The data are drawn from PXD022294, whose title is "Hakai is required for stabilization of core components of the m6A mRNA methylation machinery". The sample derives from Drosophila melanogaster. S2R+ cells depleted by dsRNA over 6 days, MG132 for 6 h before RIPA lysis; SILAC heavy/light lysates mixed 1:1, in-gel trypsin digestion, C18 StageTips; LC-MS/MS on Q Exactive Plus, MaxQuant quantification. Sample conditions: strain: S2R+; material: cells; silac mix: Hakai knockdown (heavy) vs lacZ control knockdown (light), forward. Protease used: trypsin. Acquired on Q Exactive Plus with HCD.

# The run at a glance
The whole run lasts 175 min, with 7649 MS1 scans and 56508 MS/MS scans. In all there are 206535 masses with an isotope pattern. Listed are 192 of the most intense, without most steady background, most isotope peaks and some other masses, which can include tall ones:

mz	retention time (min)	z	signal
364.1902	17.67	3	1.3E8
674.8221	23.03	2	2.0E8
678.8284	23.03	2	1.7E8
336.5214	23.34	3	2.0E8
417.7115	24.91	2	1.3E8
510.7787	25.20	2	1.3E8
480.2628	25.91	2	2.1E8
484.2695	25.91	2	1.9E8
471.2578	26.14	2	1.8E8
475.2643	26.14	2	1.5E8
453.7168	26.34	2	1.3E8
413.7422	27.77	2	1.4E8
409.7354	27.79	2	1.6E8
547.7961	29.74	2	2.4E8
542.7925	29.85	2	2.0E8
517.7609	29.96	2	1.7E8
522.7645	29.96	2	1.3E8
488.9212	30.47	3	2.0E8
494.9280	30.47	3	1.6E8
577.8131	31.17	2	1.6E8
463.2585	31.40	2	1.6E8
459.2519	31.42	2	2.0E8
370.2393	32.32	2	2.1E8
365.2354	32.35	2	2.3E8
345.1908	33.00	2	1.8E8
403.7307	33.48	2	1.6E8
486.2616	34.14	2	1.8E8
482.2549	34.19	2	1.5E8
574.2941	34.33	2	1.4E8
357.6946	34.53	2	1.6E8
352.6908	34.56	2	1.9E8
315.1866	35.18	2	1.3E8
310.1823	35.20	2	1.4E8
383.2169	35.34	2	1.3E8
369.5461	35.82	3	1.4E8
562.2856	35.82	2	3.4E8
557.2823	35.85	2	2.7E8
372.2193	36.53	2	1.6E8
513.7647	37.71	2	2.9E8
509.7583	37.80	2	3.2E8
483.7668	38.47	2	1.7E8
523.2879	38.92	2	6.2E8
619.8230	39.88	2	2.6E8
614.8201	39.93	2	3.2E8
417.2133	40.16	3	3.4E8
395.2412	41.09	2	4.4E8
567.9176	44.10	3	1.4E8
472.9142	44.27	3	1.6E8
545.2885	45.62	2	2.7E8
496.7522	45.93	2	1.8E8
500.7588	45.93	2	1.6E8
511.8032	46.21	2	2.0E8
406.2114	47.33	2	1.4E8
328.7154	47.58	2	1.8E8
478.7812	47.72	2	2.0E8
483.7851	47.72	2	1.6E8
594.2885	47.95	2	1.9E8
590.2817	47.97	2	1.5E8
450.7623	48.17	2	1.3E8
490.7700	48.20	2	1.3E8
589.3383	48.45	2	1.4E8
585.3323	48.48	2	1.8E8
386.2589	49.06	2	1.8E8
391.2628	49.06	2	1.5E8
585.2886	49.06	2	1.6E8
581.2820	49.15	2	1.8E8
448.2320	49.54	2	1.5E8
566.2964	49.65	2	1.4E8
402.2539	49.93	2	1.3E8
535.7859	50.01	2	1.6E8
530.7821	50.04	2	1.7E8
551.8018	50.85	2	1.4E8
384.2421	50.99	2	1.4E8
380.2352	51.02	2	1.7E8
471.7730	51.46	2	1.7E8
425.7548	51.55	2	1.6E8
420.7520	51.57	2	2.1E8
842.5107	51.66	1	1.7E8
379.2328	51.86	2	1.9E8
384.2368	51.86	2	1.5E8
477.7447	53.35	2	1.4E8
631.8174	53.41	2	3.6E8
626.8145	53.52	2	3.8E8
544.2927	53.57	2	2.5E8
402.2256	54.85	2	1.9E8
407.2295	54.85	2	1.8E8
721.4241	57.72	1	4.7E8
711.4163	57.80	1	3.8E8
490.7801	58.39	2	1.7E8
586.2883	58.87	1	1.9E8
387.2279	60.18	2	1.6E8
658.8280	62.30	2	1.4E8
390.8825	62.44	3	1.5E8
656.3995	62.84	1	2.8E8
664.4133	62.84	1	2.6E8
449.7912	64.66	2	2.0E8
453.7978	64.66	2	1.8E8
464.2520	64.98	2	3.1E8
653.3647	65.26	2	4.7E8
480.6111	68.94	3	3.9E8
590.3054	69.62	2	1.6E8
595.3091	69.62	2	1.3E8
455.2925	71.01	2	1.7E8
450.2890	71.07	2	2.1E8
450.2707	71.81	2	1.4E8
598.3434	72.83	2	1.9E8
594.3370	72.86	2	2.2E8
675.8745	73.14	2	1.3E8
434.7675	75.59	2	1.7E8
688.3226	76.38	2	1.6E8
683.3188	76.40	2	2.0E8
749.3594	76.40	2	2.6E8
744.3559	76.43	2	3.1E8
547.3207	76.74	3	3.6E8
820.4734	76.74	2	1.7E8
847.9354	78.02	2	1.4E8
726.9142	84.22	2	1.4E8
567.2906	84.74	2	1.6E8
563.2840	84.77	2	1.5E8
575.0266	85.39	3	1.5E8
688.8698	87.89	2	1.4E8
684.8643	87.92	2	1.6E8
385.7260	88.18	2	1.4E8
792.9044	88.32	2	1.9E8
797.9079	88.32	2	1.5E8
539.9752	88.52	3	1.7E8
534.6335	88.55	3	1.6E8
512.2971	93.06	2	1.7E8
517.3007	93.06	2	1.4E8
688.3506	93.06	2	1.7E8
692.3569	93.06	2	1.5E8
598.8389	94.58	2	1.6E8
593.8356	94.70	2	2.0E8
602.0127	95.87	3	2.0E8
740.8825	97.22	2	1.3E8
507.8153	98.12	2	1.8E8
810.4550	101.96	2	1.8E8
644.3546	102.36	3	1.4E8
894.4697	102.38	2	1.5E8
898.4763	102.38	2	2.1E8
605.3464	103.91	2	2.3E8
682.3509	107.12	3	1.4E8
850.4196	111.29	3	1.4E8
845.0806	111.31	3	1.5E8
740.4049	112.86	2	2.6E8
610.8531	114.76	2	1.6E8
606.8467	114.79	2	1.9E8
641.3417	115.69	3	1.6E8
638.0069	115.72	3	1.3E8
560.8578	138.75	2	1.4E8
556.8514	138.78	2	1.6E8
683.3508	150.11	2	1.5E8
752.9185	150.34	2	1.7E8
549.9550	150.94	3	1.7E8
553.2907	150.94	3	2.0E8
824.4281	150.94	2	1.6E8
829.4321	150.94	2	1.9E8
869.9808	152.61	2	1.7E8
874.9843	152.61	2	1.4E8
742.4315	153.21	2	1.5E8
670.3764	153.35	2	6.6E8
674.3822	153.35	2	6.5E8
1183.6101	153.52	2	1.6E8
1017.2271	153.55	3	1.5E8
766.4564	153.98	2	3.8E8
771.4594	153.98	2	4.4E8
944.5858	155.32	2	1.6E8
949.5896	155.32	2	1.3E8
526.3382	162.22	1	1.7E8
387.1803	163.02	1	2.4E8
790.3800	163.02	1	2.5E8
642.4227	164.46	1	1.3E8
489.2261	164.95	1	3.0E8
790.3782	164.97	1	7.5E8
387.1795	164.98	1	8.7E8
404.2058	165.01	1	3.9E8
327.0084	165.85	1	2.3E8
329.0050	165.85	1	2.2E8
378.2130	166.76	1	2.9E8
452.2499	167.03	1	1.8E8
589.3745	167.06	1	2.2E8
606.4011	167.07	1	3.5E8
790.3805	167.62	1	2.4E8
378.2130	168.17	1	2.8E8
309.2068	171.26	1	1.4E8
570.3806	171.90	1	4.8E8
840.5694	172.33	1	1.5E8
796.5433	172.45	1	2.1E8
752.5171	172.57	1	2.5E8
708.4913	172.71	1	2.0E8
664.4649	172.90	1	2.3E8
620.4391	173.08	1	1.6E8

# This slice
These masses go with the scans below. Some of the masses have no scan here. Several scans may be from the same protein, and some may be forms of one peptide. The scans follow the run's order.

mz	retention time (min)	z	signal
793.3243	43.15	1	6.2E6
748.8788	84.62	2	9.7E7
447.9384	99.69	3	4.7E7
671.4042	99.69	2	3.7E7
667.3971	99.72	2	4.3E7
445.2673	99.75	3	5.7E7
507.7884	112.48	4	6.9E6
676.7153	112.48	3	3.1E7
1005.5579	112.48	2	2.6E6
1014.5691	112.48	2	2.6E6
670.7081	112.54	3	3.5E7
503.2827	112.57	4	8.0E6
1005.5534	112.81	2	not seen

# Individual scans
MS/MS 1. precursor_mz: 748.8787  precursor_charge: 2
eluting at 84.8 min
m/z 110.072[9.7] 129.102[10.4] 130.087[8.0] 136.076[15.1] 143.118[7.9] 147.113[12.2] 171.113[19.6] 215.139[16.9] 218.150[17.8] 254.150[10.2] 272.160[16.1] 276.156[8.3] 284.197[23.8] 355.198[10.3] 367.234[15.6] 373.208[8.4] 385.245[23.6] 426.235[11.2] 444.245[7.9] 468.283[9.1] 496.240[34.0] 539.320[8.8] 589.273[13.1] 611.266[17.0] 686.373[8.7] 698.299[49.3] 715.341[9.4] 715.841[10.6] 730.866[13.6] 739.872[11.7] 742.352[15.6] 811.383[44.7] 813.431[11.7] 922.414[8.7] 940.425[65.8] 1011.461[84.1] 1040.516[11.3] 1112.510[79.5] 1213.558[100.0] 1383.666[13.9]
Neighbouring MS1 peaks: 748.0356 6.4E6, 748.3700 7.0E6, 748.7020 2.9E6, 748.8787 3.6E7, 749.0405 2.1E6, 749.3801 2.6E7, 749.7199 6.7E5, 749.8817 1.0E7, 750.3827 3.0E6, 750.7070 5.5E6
Interpreted peaks: y1-H2O at 129.102; y1-NH3 at 130.087; immonium Y at 136.076; a2 at 143.118; y1 at 147.113; b2 at 171.113; internal IT at 215.139; internal GIT-H2O at 254.150; internal GIT at 272.160; y2 at 276.156; b3 at 284.197; b4-H2O at 367.234; internal GITT at 373.208; b4 at 385.245; b5-H2O at 468.283; y4 at 496.240; b6-H2O at 539.320; y5 at 611.266; b7 at 686.373; y6 at 698.299; precursor-H2O²⁺ at 739.872; y7 at 811.383; y8-H2O at 922.414; y8 at 940.425; y9 at 1011.461; y10 at 1112.510; y11 at 1213.558; y13 at 1383.666
Peptide call: LGITTAEISDGYEK (0.99)
From: T-complex protein 1 subunit theta (CCT8, Q7K3J0)

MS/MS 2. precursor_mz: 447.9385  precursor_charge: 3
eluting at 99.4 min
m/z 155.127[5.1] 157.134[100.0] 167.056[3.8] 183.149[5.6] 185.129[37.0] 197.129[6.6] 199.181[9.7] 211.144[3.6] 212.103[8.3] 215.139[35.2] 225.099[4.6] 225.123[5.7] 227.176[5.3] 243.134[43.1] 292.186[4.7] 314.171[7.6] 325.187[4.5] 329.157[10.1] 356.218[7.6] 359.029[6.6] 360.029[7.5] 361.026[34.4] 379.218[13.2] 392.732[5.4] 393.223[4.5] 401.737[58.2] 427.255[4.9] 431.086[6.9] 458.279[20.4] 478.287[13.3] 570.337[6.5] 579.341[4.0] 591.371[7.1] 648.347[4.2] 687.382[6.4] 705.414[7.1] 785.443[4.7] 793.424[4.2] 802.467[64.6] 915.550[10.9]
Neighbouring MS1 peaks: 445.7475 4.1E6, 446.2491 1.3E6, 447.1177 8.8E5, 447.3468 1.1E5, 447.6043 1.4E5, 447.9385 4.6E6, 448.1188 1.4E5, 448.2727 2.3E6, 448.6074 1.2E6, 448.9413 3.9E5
Interpreted peaks: y1 at 155.127; a2 at 157.134; internal LP-CO at 183.149; b2 at 185.129; internal IL-CO at 199.181; internal LP at 211.144; internal PN at 212.103; internal LE-CO at 215.139; internal SH at 225.099; internal LE-H2O at 225.123; internal IL at 227.176; internal LE at 243.134; y2 at 292.186; b3 at 314.171; internal LPN at 325.187; internal LEI at 356.218; y3 at 379.218; y7-H2O²⁺ at 392.732; y7-NH3²⁺ at 393.223; y7²⁺ at 401.737; b4 at 427.255; y8²⁺ at 458.279; y4 at 478.287; y10-H2O²⁺ at 570.337; y10²⁺ at 579.341; y5 at 591.371; internal PNLVSH at 648.347; y6 at 705.414; y7-NH3 at 785.443; y7 at 802.467; y8 at 915.550
Peptide call: ALEILPNLVSHK[Label:13C(6)15N(2)] (0.99)
From: T-complex protein 1 subunit theta (CCT8, Q7K3J0)

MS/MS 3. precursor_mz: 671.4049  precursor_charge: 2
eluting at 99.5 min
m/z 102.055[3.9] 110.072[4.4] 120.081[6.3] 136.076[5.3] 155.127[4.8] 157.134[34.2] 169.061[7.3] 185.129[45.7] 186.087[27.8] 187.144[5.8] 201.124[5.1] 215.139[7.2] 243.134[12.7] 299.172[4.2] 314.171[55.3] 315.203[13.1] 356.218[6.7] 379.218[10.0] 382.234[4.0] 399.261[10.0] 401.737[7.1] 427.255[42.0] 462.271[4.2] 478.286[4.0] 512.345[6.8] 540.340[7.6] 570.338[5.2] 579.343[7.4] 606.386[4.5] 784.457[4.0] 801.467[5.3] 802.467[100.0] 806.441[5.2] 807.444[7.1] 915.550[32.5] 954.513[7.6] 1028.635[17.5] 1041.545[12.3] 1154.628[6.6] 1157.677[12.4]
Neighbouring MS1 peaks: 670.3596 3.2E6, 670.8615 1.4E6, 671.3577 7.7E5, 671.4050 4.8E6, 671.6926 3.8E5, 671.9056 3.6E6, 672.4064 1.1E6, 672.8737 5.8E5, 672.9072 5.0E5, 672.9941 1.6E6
Same neutral mass as scan 2, at another charge and at about the same time. The peaks in common include that scan's b4, y1, y3, y4, y7, y7²⁺, y8 and y10²⁺.
Interpreted peaks: immonium E at 102.055; immonium H at 110.072; y1 at 155.127; a2 at 157.134; b2 at 185.129; internal LE-CO at 215.139; internal LE at 243.134; b3 at 314.171; internal LEI at 356.218; y3 at 379.218; a4 at 399.261; y7²⁺ at 401.737; b4 at 427.255; y4 at 478.286; a5 at 512.345; b5 at 540.340; y10-H2O²⁺ at 570.338; y10²⁺ at 579.343; y7-H2O at 784.457; y7 at 802.467; y8 at 915.550; y9 at 1028.635; y10 at 1157.677
Peptide call: ALEILPNLVSHK[Label:13C(6)15N(2)] (0.99)
From: T-complex protein 1 subunit theta (CCT8, Q7K3J0)

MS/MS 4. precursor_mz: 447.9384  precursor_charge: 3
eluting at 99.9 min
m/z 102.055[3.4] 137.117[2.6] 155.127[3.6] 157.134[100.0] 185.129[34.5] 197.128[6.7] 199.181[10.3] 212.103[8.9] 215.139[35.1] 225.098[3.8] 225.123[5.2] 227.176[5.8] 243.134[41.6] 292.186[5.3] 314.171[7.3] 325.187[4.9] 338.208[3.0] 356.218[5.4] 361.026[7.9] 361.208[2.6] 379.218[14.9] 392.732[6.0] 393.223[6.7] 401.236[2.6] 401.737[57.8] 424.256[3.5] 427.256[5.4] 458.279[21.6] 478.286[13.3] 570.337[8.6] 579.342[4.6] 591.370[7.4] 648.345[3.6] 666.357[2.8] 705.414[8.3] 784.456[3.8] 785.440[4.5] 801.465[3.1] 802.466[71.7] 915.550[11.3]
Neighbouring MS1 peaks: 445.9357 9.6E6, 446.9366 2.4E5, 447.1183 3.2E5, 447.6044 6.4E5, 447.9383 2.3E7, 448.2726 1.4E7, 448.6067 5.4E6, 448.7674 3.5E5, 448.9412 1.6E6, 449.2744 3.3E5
The same precursor as scan 2 and at about the same time. Recurring here: that scan's y4, y5, y6, y7, y7²⁺, y8, y8²⁺ and y10²⁺.
Interpreted peaks: immonium E at 102.055; y1-H2O at 137.117; y1 at 155.127; a2 at 157.134; b2 at 185.129; internal IL-CO at 199.181; internal PN at 212.103; internal LE-CO at 215.139; internal SH at 225.098; internal LE-H2O at 225.123; internal IL at 227.176; internal LE at 243.134; y2 at 292.186; b3 at 314.171; internal LPN at 325.187; internal LEI-H2O at 338.208; internal LEI at 356.218; y3-H2O at 361.208; y3 at 379.218; y7-H2O²⁺ at 392.732; y7-NH3²⁺ at 393.223; y7²⁺ at 401.737; y11³⁺ at 424.256; b4 at 427.256; y8²⁺ at 458.279; y4 at 478.286; y10-H2O²⁺ at 570.337; y10²⁺ at 579.342; y5 at 591.370; internal PNLVSH at 648.345; y6 at 705.414; y7-H2O at 784.456; y7-NH3 at 785.440; y7 at 802.466; y8 at 915.550
Peptide call: ALEILPNLVSHK[Label:13C(6)15N(2)] (0.99)
From: T-complex protein 1 subunit theta (CCT8, Q7K3J0)

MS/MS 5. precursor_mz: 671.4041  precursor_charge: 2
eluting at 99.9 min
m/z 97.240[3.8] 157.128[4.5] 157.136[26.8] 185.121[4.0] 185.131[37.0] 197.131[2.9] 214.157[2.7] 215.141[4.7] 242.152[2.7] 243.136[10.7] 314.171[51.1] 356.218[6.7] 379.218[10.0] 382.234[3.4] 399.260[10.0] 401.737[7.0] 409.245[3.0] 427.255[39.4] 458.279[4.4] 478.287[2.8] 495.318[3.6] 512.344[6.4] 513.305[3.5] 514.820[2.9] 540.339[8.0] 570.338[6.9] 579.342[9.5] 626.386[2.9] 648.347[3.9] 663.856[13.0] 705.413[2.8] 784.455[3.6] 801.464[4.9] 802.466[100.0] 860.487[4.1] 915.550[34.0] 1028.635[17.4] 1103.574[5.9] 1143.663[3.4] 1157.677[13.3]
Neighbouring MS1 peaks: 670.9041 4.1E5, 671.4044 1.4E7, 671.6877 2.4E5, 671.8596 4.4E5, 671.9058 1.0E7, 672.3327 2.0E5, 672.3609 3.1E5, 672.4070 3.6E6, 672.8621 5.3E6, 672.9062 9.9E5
Same neutral mass as scan 2, in a different charge state and at about the same time. Recurring here: that scan's y3, y4, y6, y7, y7²⁺, y8, y8²⁺ and y10²⁺.
Interpreted peaks: a2 at 157.136; b2 at 185.131; b3 at 314.171; internal LEI at 356.218; y3 at 379.218; a4 at 399.260; y7²⁺ at 401.737; b4-H2O at 409.245; b4 at 427.255; y8²⁺ at 458.279; y4 at 478.287; a5 at 512.344; y9²⁺ at 514.820; b5 at 540.339; y10-H2O²⁺ at 570.338; y10²⁺ at 579.342; internal PNLVSH at 648.347; y6 at 705.413; y7-H2O at 784.455; y7 at 802.466; y8 at 915.550; y9 at 1028.635; y10 at 1157.677
Peptide call: ALEILPNLVSHK[Label:13C(6)15N(2)] (0.99)
From: T-complex protein 1 subunit theta (CCT8, Q7K3J0)

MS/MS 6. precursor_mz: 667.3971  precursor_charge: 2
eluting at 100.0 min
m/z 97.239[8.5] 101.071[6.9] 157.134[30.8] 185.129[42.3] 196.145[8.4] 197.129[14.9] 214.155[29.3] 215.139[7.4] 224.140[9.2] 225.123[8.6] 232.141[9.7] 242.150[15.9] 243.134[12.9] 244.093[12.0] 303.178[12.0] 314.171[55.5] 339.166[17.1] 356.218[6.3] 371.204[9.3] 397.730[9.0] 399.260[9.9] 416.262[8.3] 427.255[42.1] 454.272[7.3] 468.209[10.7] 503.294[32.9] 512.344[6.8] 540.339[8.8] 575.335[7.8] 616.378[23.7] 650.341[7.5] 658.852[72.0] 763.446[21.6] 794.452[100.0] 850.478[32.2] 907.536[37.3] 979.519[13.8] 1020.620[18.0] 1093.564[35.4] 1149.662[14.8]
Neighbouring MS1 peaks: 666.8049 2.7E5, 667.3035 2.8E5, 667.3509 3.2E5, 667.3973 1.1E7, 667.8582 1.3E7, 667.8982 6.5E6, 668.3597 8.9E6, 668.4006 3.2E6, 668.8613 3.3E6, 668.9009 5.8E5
Against scan 4, this peptide measures about 8.01 Da lighter. The peaks in common include that scan's b2, b3 and b4. Shifted by that mass, divided by the ion's charge: scan 4's y3 to 371.204, y7 to 794.452, y7²⁺ to 397.730, y8 to 907.536, y8²⁺ to 454.272.
Interpreted peaks: a2 at 157.134; b2 at 185.129; internal LE-CO at 215.139; internal LE-H2O at 225.123; internal LE at 243.134; b3 at 314.171; internal LEI at 356.218; y3 at 371.204; y7²⁺ at 397.730; a4 at 399.260; b4 at 427.255; y8²⁺ at 454.272; a5 at 512.344; b5 at 540.339; y10²⁺ at 575.335; y7 at 794.452; y8 at 907.536; y9 at 1020.620; y10 at 1149.662
Peptide call: ALEILPNLVSHK (0.90)
From: T-complex protein 1 subunit theta (CCT8, Q7K3J0)
Probable co-eluting peptide: QLNESFISLAGR, charge 2, m/z 667.86; its peaks: y2 at 232.141; b2 at 242.150; y3 at 303.178; y4 at 416.262; y5 at 503.294; y6 at 616.378; y7 at 763.446; y8 at 850.478; y9 at 979.519; y10 at 1093.564

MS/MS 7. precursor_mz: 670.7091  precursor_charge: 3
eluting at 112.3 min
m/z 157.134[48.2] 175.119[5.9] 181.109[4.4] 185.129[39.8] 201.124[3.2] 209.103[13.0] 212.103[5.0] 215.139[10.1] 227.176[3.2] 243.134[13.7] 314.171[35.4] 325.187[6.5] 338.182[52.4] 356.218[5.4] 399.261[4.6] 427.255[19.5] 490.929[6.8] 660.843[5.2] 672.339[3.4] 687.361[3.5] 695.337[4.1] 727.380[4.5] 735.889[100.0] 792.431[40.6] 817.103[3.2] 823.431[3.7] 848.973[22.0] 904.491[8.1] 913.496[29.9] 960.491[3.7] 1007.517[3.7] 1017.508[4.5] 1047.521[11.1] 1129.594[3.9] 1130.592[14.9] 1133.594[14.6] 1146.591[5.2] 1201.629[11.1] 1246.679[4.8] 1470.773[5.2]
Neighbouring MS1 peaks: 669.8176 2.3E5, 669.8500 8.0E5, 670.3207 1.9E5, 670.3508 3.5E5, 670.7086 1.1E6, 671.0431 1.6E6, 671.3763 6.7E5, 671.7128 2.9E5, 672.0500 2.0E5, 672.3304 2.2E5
Against scan 6, this peptide measures about 676.33 Da heavier. Recurring here: scan 6's b2, b3 and b4. Moved by the same mass, divided by the ion's charge: scan 6's y3 to 1047.521 (y8 here), y7 to 1470.773 (y12 here), y7²⁺ to 735.889 (y12²⁺ here), y8²⁺ to 792.431 (y13²⁺ here), y10²⁺ to 913.496 (y15²⁺ here).
Interpreted peaks: a2 at 157.134; y1 at 175.119; b2 at 185.129; internal PN at 212.103; internal LE-CO at 215.139; internal IL at 227.176; internal LE at 243.134; b3 at 314.171; internal LPN at 325.187; y2 at 338.182; internal LEI at 356.218; a4 at 399.261; b4 at 427.255; y11²⁺ at 687.361; y5 at 695.337; y12-NH3²⁺ at 727.380; y12²⁺ at 735.889; y13²⁺ at 792.431; y6 at 823.431; y14²⁺ at 848.973; y15-H2O²⁺ at 904.491; y15²⁺ at 913.496; y7 at 960.491; y8 at 1047.521; y9 at 1146.591; y12 at 1470.773
Peptide call: ALEILPNLVSHKIEDYR (0.99)
From: T-complex protein 1 subunit theta (CCT8, Q7K3J0)

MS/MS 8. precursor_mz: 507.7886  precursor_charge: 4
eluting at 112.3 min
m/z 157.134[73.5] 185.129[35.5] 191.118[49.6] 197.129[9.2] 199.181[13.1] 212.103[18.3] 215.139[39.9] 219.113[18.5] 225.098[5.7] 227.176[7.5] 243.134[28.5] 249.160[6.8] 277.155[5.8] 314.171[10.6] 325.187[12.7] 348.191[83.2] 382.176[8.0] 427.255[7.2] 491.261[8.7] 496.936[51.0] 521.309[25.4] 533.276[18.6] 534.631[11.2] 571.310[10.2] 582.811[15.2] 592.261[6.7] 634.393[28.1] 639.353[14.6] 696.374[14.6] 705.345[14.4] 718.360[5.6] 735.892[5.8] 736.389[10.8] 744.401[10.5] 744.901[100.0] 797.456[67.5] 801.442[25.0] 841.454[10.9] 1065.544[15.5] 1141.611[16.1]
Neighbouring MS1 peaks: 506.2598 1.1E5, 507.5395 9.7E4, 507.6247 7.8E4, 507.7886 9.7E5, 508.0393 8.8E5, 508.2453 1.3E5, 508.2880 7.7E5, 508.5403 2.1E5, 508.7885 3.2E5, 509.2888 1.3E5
Relative to scan 7, this peptide measures about 18.02 Da heavier. The peaks in common include that scan's b2, b3 and b4. Shifted by that mass, divided by the ion's charge: scan 7's y6 to 841.454, y8 to 1065.544, y11²⁺ to 696.374, y12²⁺ to 744.901, y13²⁺ to 801.442.
Interpreted peaks: a2 at 157.134; b2 at 185.129; internal IL-CO at 199.181; internal PN at 212.103; internal LE-CO at 215.139; internal SH at 225.098; internal IL at 227.176; internal LE at 243.134; b3 at 314.171; internal LPN at 325.187; y2 at 348.191; b4 at 427.255; y12³⁺ at 496.936; y8²⁺ at 533.276; y13³⁺ at 534.631; y9²⁺ at 582.811; y4 at 592.261; y10²⁺ at 639.353; y11²⁺ at 696.374; y5 at 705.345; y12-H2O²⁺ at 735.892; y12-NH3²⁺ at 736.389; y12²⁺ at 744.901; y13²⁺ at 801.442; y6 at 841.454; y8 at 1065.544
Peptide call: ALEILPNLVSHK[Label:13C(6)15N(2)]IEDYR[Label:13C(6)15N(4)] (0.99)
From: T-complex protein 1 subunit theta (CCT8, Q7K3J0)

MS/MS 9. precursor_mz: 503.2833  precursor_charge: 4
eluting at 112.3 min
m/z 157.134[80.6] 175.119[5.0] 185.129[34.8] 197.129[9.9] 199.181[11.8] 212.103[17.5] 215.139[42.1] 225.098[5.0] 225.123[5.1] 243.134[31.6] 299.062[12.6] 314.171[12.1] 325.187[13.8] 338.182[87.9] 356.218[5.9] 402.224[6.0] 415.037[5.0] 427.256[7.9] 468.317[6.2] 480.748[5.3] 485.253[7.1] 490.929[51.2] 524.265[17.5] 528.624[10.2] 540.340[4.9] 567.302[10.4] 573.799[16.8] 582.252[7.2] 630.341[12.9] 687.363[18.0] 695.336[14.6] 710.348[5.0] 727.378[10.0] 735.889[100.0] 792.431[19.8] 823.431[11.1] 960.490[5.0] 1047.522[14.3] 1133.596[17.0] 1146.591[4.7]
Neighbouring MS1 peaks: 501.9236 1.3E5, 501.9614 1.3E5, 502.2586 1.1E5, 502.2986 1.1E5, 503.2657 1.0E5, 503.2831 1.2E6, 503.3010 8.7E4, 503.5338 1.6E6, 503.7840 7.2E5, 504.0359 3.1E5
Same neutral mass as scan 7, in a different charge state and at about the same time. Shared peaks include that scan's y5, y6, y7, y8, y9, y11²⁺, y12²⁺ and y13²⁺.
Interpreted peaks: a2 at 157.134; y1 at 175.119; b2 at 185.129; internal PN at 212.103; internal LE-CO at 215.139; internal SH at 225.098; internal LE-H2O at 225.123; internal LE at 243.134; b3 at 314.171; internal LPN at 325.187; y2 at 338.182; internal LEI at 356.218; b4 at 427.256; y7²⁺ at 480.748; y12³⁺ at 490.929; y8²⁺ at 524.265; y13³⁺ at 528.624; b5 at 540.340; y9²⁺ at 573.799; y4 at 582.252; y10²⁺ at 630.341; y11²⁺ at 687.363; y5 at 695.336; y12-NH3²⁺ at 727.378; y12²⁺ at 735.889; y13²⁺ at 792.431; y6 at 823.431; y7 at 960.490; y8 at 1047.522; y9 at 1146.591
Peptide call: ALEILPNLVSHKIEDYR (0.99)
From: T-complex protein 1 subunit theta (CCT8, Q7K3J0)

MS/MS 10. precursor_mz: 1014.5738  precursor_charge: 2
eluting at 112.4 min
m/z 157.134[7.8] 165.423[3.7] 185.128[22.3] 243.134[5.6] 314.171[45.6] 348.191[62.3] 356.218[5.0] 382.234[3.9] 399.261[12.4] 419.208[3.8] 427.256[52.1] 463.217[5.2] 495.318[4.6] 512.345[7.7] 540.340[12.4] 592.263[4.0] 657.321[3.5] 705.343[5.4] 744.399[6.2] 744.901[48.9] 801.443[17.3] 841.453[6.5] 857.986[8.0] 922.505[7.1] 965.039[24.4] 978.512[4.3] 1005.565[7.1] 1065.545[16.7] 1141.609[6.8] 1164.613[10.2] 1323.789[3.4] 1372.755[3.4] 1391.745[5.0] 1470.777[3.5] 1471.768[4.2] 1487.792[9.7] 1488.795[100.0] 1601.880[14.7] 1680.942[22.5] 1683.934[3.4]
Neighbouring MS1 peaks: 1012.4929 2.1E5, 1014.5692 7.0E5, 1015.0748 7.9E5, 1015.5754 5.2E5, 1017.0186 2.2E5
The same neutral mass as scan 8, at another charge and at about the same time. Shared peaks include scan 8's b4, y2, y4, y5, y6, y8, y12²⁺ and y13²⁺.
Interpreted peaks: a2 at 157.134; b2 at 185.128; internal LE at 243.134; b3 at 314.171; y2 at 348.191; internal LEI at 356.218; a4 at 399.261; b4 at 427.256; y3 at 463.217; a5 at 512.345; b5 at 540.340; y4 at 592.263; y5 at 705.343; y12²⁺ at 744.901; y13²⁺ at 801.443; y6 at 841.453; y14²⁺ at 857.986; b16²⁺ at 922.505; y7 at 978.512; precursor-H2O²⁺ at 1005.565; y8 at 1065.545; y9 at 1164.613; b12 at 1323.789; y11 at 1391.745; y12-H2O at 1470.777; y12-NH3 at 1471.768; y12 at 1488.795; y13 at 1601.880; b15 at 1680.942
Peptide call: ALEILPNLVSHK[Label:13C(6)15N(2)]IEDYR[Label:13C(6)15N(4)] (0.99)
From: T-complex protein 1 subunit theta (CCT8, Q7K3J0)

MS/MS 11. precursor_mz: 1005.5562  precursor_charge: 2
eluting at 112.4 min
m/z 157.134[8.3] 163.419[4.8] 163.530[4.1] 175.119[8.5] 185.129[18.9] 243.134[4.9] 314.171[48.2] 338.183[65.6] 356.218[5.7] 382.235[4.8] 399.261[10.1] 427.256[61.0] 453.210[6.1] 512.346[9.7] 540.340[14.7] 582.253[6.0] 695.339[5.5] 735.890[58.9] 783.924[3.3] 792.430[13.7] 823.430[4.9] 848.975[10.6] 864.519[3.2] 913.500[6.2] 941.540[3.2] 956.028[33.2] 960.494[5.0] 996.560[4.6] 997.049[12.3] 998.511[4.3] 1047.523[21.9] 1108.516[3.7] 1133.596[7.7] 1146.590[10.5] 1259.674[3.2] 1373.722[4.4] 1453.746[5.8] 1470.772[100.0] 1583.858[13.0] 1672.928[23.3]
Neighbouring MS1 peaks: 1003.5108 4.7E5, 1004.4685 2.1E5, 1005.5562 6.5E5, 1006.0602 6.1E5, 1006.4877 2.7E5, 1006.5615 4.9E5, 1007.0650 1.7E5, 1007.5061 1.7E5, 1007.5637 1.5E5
The same neutral mass as scan 9, in a different charge state and at about the same time. The peaks in common include scan 9's y4, y5, y6, y7, y8, y9, y12²⁺ and y13²⁺.
Interpreted peaks: a2 at 157.134; y1 at 175.119; b2 at 185.129; internal LE at 243.134; b3 at 314.171; y2 at 338.183; internal LEI at 356.218; a4 at 399.261; b4 at 427.256; y3 at 453.210; a5 at 512.346; b5 at 540.340; y4 at 582.253; y5 at 695.339; y12²⁺ at 735.890; y13-NH3²⁺ at 783.924; y13²⁺ at 792.430; y6 at 823.430; y14²⁺ at 848.975; b8 at 864.519; y15²⁺ at 913.500; y7 at 960.494; precursor-H2O²⁺ at 996.560; precursor-NH3²⁺ at 997.049; y8 at 1047.523; y9 at 1146.590; y10 at 1259.674; y11 at 1373.722; y12-NH3 at 1453.746; y12 at 1470.772; y13 at 1583.858; b15 at 1672.928
Peptide call: ALEILPNLVSHKIEDYR (0.99)
From: T-complex protein 1 subunit theta (CCT8, Q7K3J0)

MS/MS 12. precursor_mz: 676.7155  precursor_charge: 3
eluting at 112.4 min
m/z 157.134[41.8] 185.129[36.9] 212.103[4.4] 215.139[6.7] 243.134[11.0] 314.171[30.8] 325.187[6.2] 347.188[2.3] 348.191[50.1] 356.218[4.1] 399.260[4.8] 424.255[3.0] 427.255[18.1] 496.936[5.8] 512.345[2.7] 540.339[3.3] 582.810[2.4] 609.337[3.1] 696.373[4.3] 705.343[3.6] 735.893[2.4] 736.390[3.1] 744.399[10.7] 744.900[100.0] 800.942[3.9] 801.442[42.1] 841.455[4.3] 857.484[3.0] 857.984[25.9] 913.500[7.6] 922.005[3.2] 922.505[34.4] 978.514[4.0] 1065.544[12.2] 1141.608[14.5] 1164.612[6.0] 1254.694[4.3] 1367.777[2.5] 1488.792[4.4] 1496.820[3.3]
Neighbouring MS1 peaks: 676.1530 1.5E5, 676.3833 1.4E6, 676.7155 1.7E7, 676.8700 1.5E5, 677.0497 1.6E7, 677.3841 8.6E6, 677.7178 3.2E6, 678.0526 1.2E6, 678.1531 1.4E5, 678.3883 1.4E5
The same neutral mass as scan 8, in a different charge state and at about the same time. Recurring here: scan 8's y2, y5, y6, y8, y9²⁺, y11²⁺, y12²⁺ and y13²⁺.
Interpreted peaks: a2 at 157.134; b2 at 185.129; internal PN at 212.103; internal LE-CO at 215.139; internal LE at 243.134; b3 at 314.171; internal LPN at 325.187; y2 at 348.191; internal LEI at 356.218; a4 at 399.260; internal PNLV at 424.255; b4 at 427.255; a5 at 512.345; b5 at 540.339; y9²⁺ at 582.810; y11²⁺ at 696.373; y5 at 705.343; y12-H2O²⁺ at 735.893; y12-NH3²⁺ at 736.390; y12²⁺ at 744.900; y13²⁺ at 801.442; y6 at 841.455; y14²⁺ at 857.984; b16-H2O²⁺ at 913.500; b16²⁺ at 922.505; y7 at 978.514; y8 at 1065.544; y9 at 1164.612; y12 at 1488.792
Peptide call: ALEILPNLVSHK[Label:13C(6)15N(2)]IEDYR[Label:13C(6)15N(4)] (0.99)
From: T-complex protein 1 subunit theta (CCT8, Q7K3J0)

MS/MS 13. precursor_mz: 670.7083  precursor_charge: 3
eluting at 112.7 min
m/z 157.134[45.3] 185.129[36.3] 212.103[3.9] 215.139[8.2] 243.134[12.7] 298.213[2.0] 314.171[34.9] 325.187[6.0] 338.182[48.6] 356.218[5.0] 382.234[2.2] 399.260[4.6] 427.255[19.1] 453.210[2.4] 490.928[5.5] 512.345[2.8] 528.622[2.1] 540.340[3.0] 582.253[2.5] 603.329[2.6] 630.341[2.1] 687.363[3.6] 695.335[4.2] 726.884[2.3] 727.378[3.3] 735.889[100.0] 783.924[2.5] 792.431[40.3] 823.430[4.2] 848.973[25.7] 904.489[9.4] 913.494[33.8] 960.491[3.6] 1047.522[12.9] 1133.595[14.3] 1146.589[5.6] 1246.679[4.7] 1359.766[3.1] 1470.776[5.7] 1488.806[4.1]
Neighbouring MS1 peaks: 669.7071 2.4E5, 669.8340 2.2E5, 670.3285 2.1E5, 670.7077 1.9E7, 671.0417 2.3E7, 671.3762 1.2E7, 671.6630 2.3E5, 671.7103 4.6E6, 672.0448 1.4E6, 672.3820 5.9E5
Same neutral mass as scan 9, in a different charge state and at about the same time. Shared peaks include scan 9's y6, y7, y8, y9, y10²⁺, y11²⁺, y12²⁺ and y13²⁺.
Interpreted peaks: a2 at 157.134; b2 at 185.129; internal PN at 212.103; internal LE-CO at 215.139; internal LE at 243.134; b3 at 314.171; internal LPN at 325.187; y2 at 338.182; internal LEI at 356.218; a4 at 399.260; b4 at 427.255; y3 at 453.210; a5 at 512.345; b5 at 540.340; y4 at 582.253; y10²⁺ at 630.341; y11²⁺ at 687.363; y5 at 695.335; y12-H2O²⁺ at 726.884; y12-NH3²⁺ at 727.378; y12²⁺ at 735.889; y13-NH3²⁺ at 783.924; y13²⁺ at 792.431; y6 at 823.430; y14²⁺ at 848.973; y15-H2O²⁺ at 904.489; y15²⁺ at 913.494; y7 at 960.491; y8 at 1047.522; y9 at 1146.589; y12 at 1470.776
Peptide call: ALEILPNLVSHKIEDYR (0.99)
From: T-complex protein 1 subunit theta (CCT8, Q7K3J0)

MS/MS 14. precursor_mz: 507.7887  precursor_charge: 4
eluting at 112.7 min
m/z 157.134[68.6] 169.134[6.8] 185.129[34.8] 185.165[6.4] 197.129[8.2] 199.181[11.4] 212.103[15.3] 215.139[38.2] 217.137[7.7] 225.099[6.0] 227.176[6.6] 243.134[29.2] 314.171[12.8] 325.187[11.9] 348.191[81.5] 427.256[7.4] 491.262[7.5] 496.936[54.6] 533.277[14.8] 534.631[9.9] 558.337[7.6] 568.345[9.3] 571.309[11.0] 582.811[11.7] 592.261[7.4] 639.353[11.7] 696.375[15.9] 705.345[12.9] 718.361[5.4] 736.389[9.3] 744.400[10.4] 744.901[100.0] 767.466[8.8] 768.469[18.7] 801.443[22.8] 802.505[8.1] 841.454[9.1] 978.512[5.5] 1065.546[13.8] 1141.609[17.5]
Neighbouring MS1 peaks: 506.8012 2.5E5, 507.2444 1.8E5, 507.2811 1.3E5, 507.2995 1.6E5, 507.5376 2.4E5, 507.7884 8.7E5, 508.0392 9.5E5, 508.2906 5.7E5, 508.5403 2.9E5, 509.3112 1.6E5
The same precursor as scan 8 and at about the same time. Shared peaks include that scan's y8²⁺, y9²⁺, y10²⁺, y11²⁺, y12²⁺, y12³⁺, y13²⁺ and y13³⁺.
Interpreted peaks: a2 at 157.134; b2 at 185.129; internal IL-CO at 199.181; internal PN at 212.103; internal LE-CO at 215.139; internal SH at 225.099; internal IL at 227.176; internal LE at 243.134; b3 at 314.171; internal LPN at 325.187; y2 at 348.191; b4 at 427.256; y12³⁺ at 496.936; y8²⁺ at 533.277; y13³⁺ at 534.631; y9²⁺ at 582.811; y4 at 592.261; y10²⁺ at 639.353; y11²⁺ at 696.375; y5 at 705.345; y12-NH3²⁺ at 736.389; y12²⁺ at 744.901; y13²⁺ at 801.443; y6 at 841.454; y7 at 978.512; y8 at 1065.546
Peptide call: ALEILPNLVSHK[Label:13C(6)15N(2)]IEDYR[Label:13C(6)15N(4)] (0.99)
From: T-complex protein 1 subunit theta (CCT8, Q7K3J0)

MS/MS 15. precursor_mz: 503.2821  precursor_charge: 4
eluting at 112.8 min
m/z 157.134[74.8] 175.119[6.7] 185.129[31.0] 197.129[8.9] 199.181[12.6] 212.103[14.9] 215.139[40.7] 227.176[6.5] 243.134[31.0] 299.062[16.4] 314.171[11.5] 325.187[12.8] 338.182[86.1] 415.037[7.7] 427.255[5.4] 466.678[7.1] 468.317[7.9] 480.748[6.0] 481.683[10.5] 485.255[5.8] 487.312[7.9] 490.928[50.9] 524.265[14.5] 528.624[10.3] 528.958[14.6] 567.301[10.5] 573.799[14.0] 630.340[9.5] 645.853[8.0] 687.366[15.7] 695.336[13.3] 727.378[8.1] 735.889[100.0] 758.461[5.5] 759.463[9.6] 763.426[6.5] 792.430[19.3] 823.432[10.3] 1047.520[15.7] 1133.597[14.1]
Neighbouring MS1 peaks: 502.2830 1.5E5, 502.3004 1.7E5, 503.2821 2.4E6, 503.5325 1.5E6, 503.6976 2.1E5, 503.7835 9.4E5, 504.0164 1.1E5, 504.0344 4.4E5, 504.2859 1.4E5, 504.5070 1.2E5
The same neutral mass as scan 11, in a different charge state and at about the same time. The peaks in common include that scan's b4, y1, y2, y5, y6, y8, y12²⁺ and y13²⁺.
Interpreted peaks: a2 at 157.134; y1 at 175.119; b2 at 185.129; internal IL-CO at 199.181; internal PN at 212.103; internal LE-CO at 215.139; internal IL at 227.176; internal LE at 243.134; b3 at 314.171; internal LPN at 325.187; y2 at 338.182; b4 at 427.255; y7²⁺ at 480.748; y12³⁺ at 490.928; y8²⁺ at 524.265; y13³⁺ at 528.624; y13³⁺+i at 528.958; y9²⁺ at 573.799; y10²⁺ at 630.340; y11²⁺ at 687.366; y5 at 695.336; y12-NH3²⁺ at 727.378; y12²⁺ at 735.889; y13²⁺ at 792.430; y6 at 823.432; y8 at 1047.520
Peptide call: ALEILPNLVSHKIEDYR (0.99)
From: T-complex protein 1 subunit theta (CCT8, Q7K3J0)

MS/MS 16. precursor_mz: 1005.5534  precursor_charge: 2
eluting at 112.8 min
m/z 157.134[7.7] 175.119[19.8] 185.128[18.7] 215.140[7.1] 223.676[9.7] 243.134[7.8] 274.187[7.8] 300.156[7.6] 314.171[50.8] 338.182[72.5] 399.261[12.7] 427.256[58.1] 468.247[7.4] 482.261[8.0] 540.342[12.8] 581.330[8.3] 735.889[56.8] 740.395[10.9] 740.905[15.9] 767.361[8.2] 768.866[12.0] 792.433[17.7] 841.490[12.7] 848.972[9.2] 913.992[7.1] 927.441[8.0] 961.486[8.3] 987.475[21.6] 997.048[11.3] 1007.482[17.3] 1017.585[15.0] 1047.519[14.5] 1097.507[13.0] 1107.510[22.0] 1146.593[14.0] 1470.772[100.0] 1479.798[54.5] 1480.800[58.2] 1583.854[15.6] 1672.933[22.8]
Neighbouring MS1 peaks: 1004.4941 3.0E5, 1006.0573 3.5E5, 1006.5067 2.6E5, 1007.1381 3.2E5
The same precursor as scan 11 and at about the same time. The peaks in common include scan 11's y2, y8, y9, y12, y12²⁺, y13, y13²⁺ and y14²⁺.
Interpreted peaks: a2 at 157.134; y1 at 175.119; b2 at 185.128; internal LE-CO at 215.140; internal LE at 243.134; b3 at 314.171; y2 at 338.182; a4 at 399.261; b4 at 427.256; b5 at 540.342; y12²⁺ at 735.889; y13²⁺ at 792.433; y14²⁺ at 848.972; precursor-NH3²⁺ at 997.048; y8 at 1047.519; y9 at 1146.593; y12 at 1470.772; y13 at 1583.854; b15 at 1672.933
Peptide call: ALEILPNLVSHKIEDYR (0.99)
From: T-complex protein 1 subunit theta (CCT8, Q7K3J0)

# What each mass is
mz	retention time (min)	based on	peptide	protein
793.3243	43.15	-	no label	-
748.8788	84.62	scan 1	LGITTAEISDGYEK	CCT8
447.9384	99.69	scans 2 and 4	ALEILPNLVSHK[Label:13C(6)15N(2)]	CCT8
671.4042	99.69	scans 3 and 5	ALEILPNLVSHK[Label:13C(6)15N(2)]	CCT8
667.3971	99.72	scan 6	ALEILPNLVSHK	CCT8
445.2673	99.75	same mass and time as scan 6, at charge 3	ALEILPNLVSHK	CCT8
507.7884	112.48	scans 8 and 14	ALEILPNLVSHK[Label:13C(6)15N(2)]IEDYR[Label:13C(6)15N(4)]	CCT8
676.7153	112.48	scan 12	ALEILPNLVSHK[Label:13C(6)15N(2)]IEDYR[Label:13C(6)15N(4)]	CCT8
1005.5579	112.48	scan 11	ALEILPNLVSHKIEDYR	CCT8
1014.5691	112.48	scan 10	ALEILPNLVSHK[Label:13C(6)15N(2)]IEDYR[Label:13C(6)15N(4)]	CCT8
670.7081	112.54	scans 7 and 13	ALEILPNLVSHKIEDYR	CCT8
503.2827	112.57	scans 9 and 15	ALEILPNLVSHKIEDYR	CCT8
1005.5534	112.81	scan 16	ALEILPNLVSHKIEDYR	CCT8

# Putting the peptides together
- Scans 1, 2, 3, 4, 5, 6, 7, 8, 9, 10, 11, 12, 13, 14, 15 and 16: 3 peptides of T-complex protein 1 subunit theta (CCT8, Q7K3J0). These scans cover residues 121-134 and 139-155 of its 546 residues.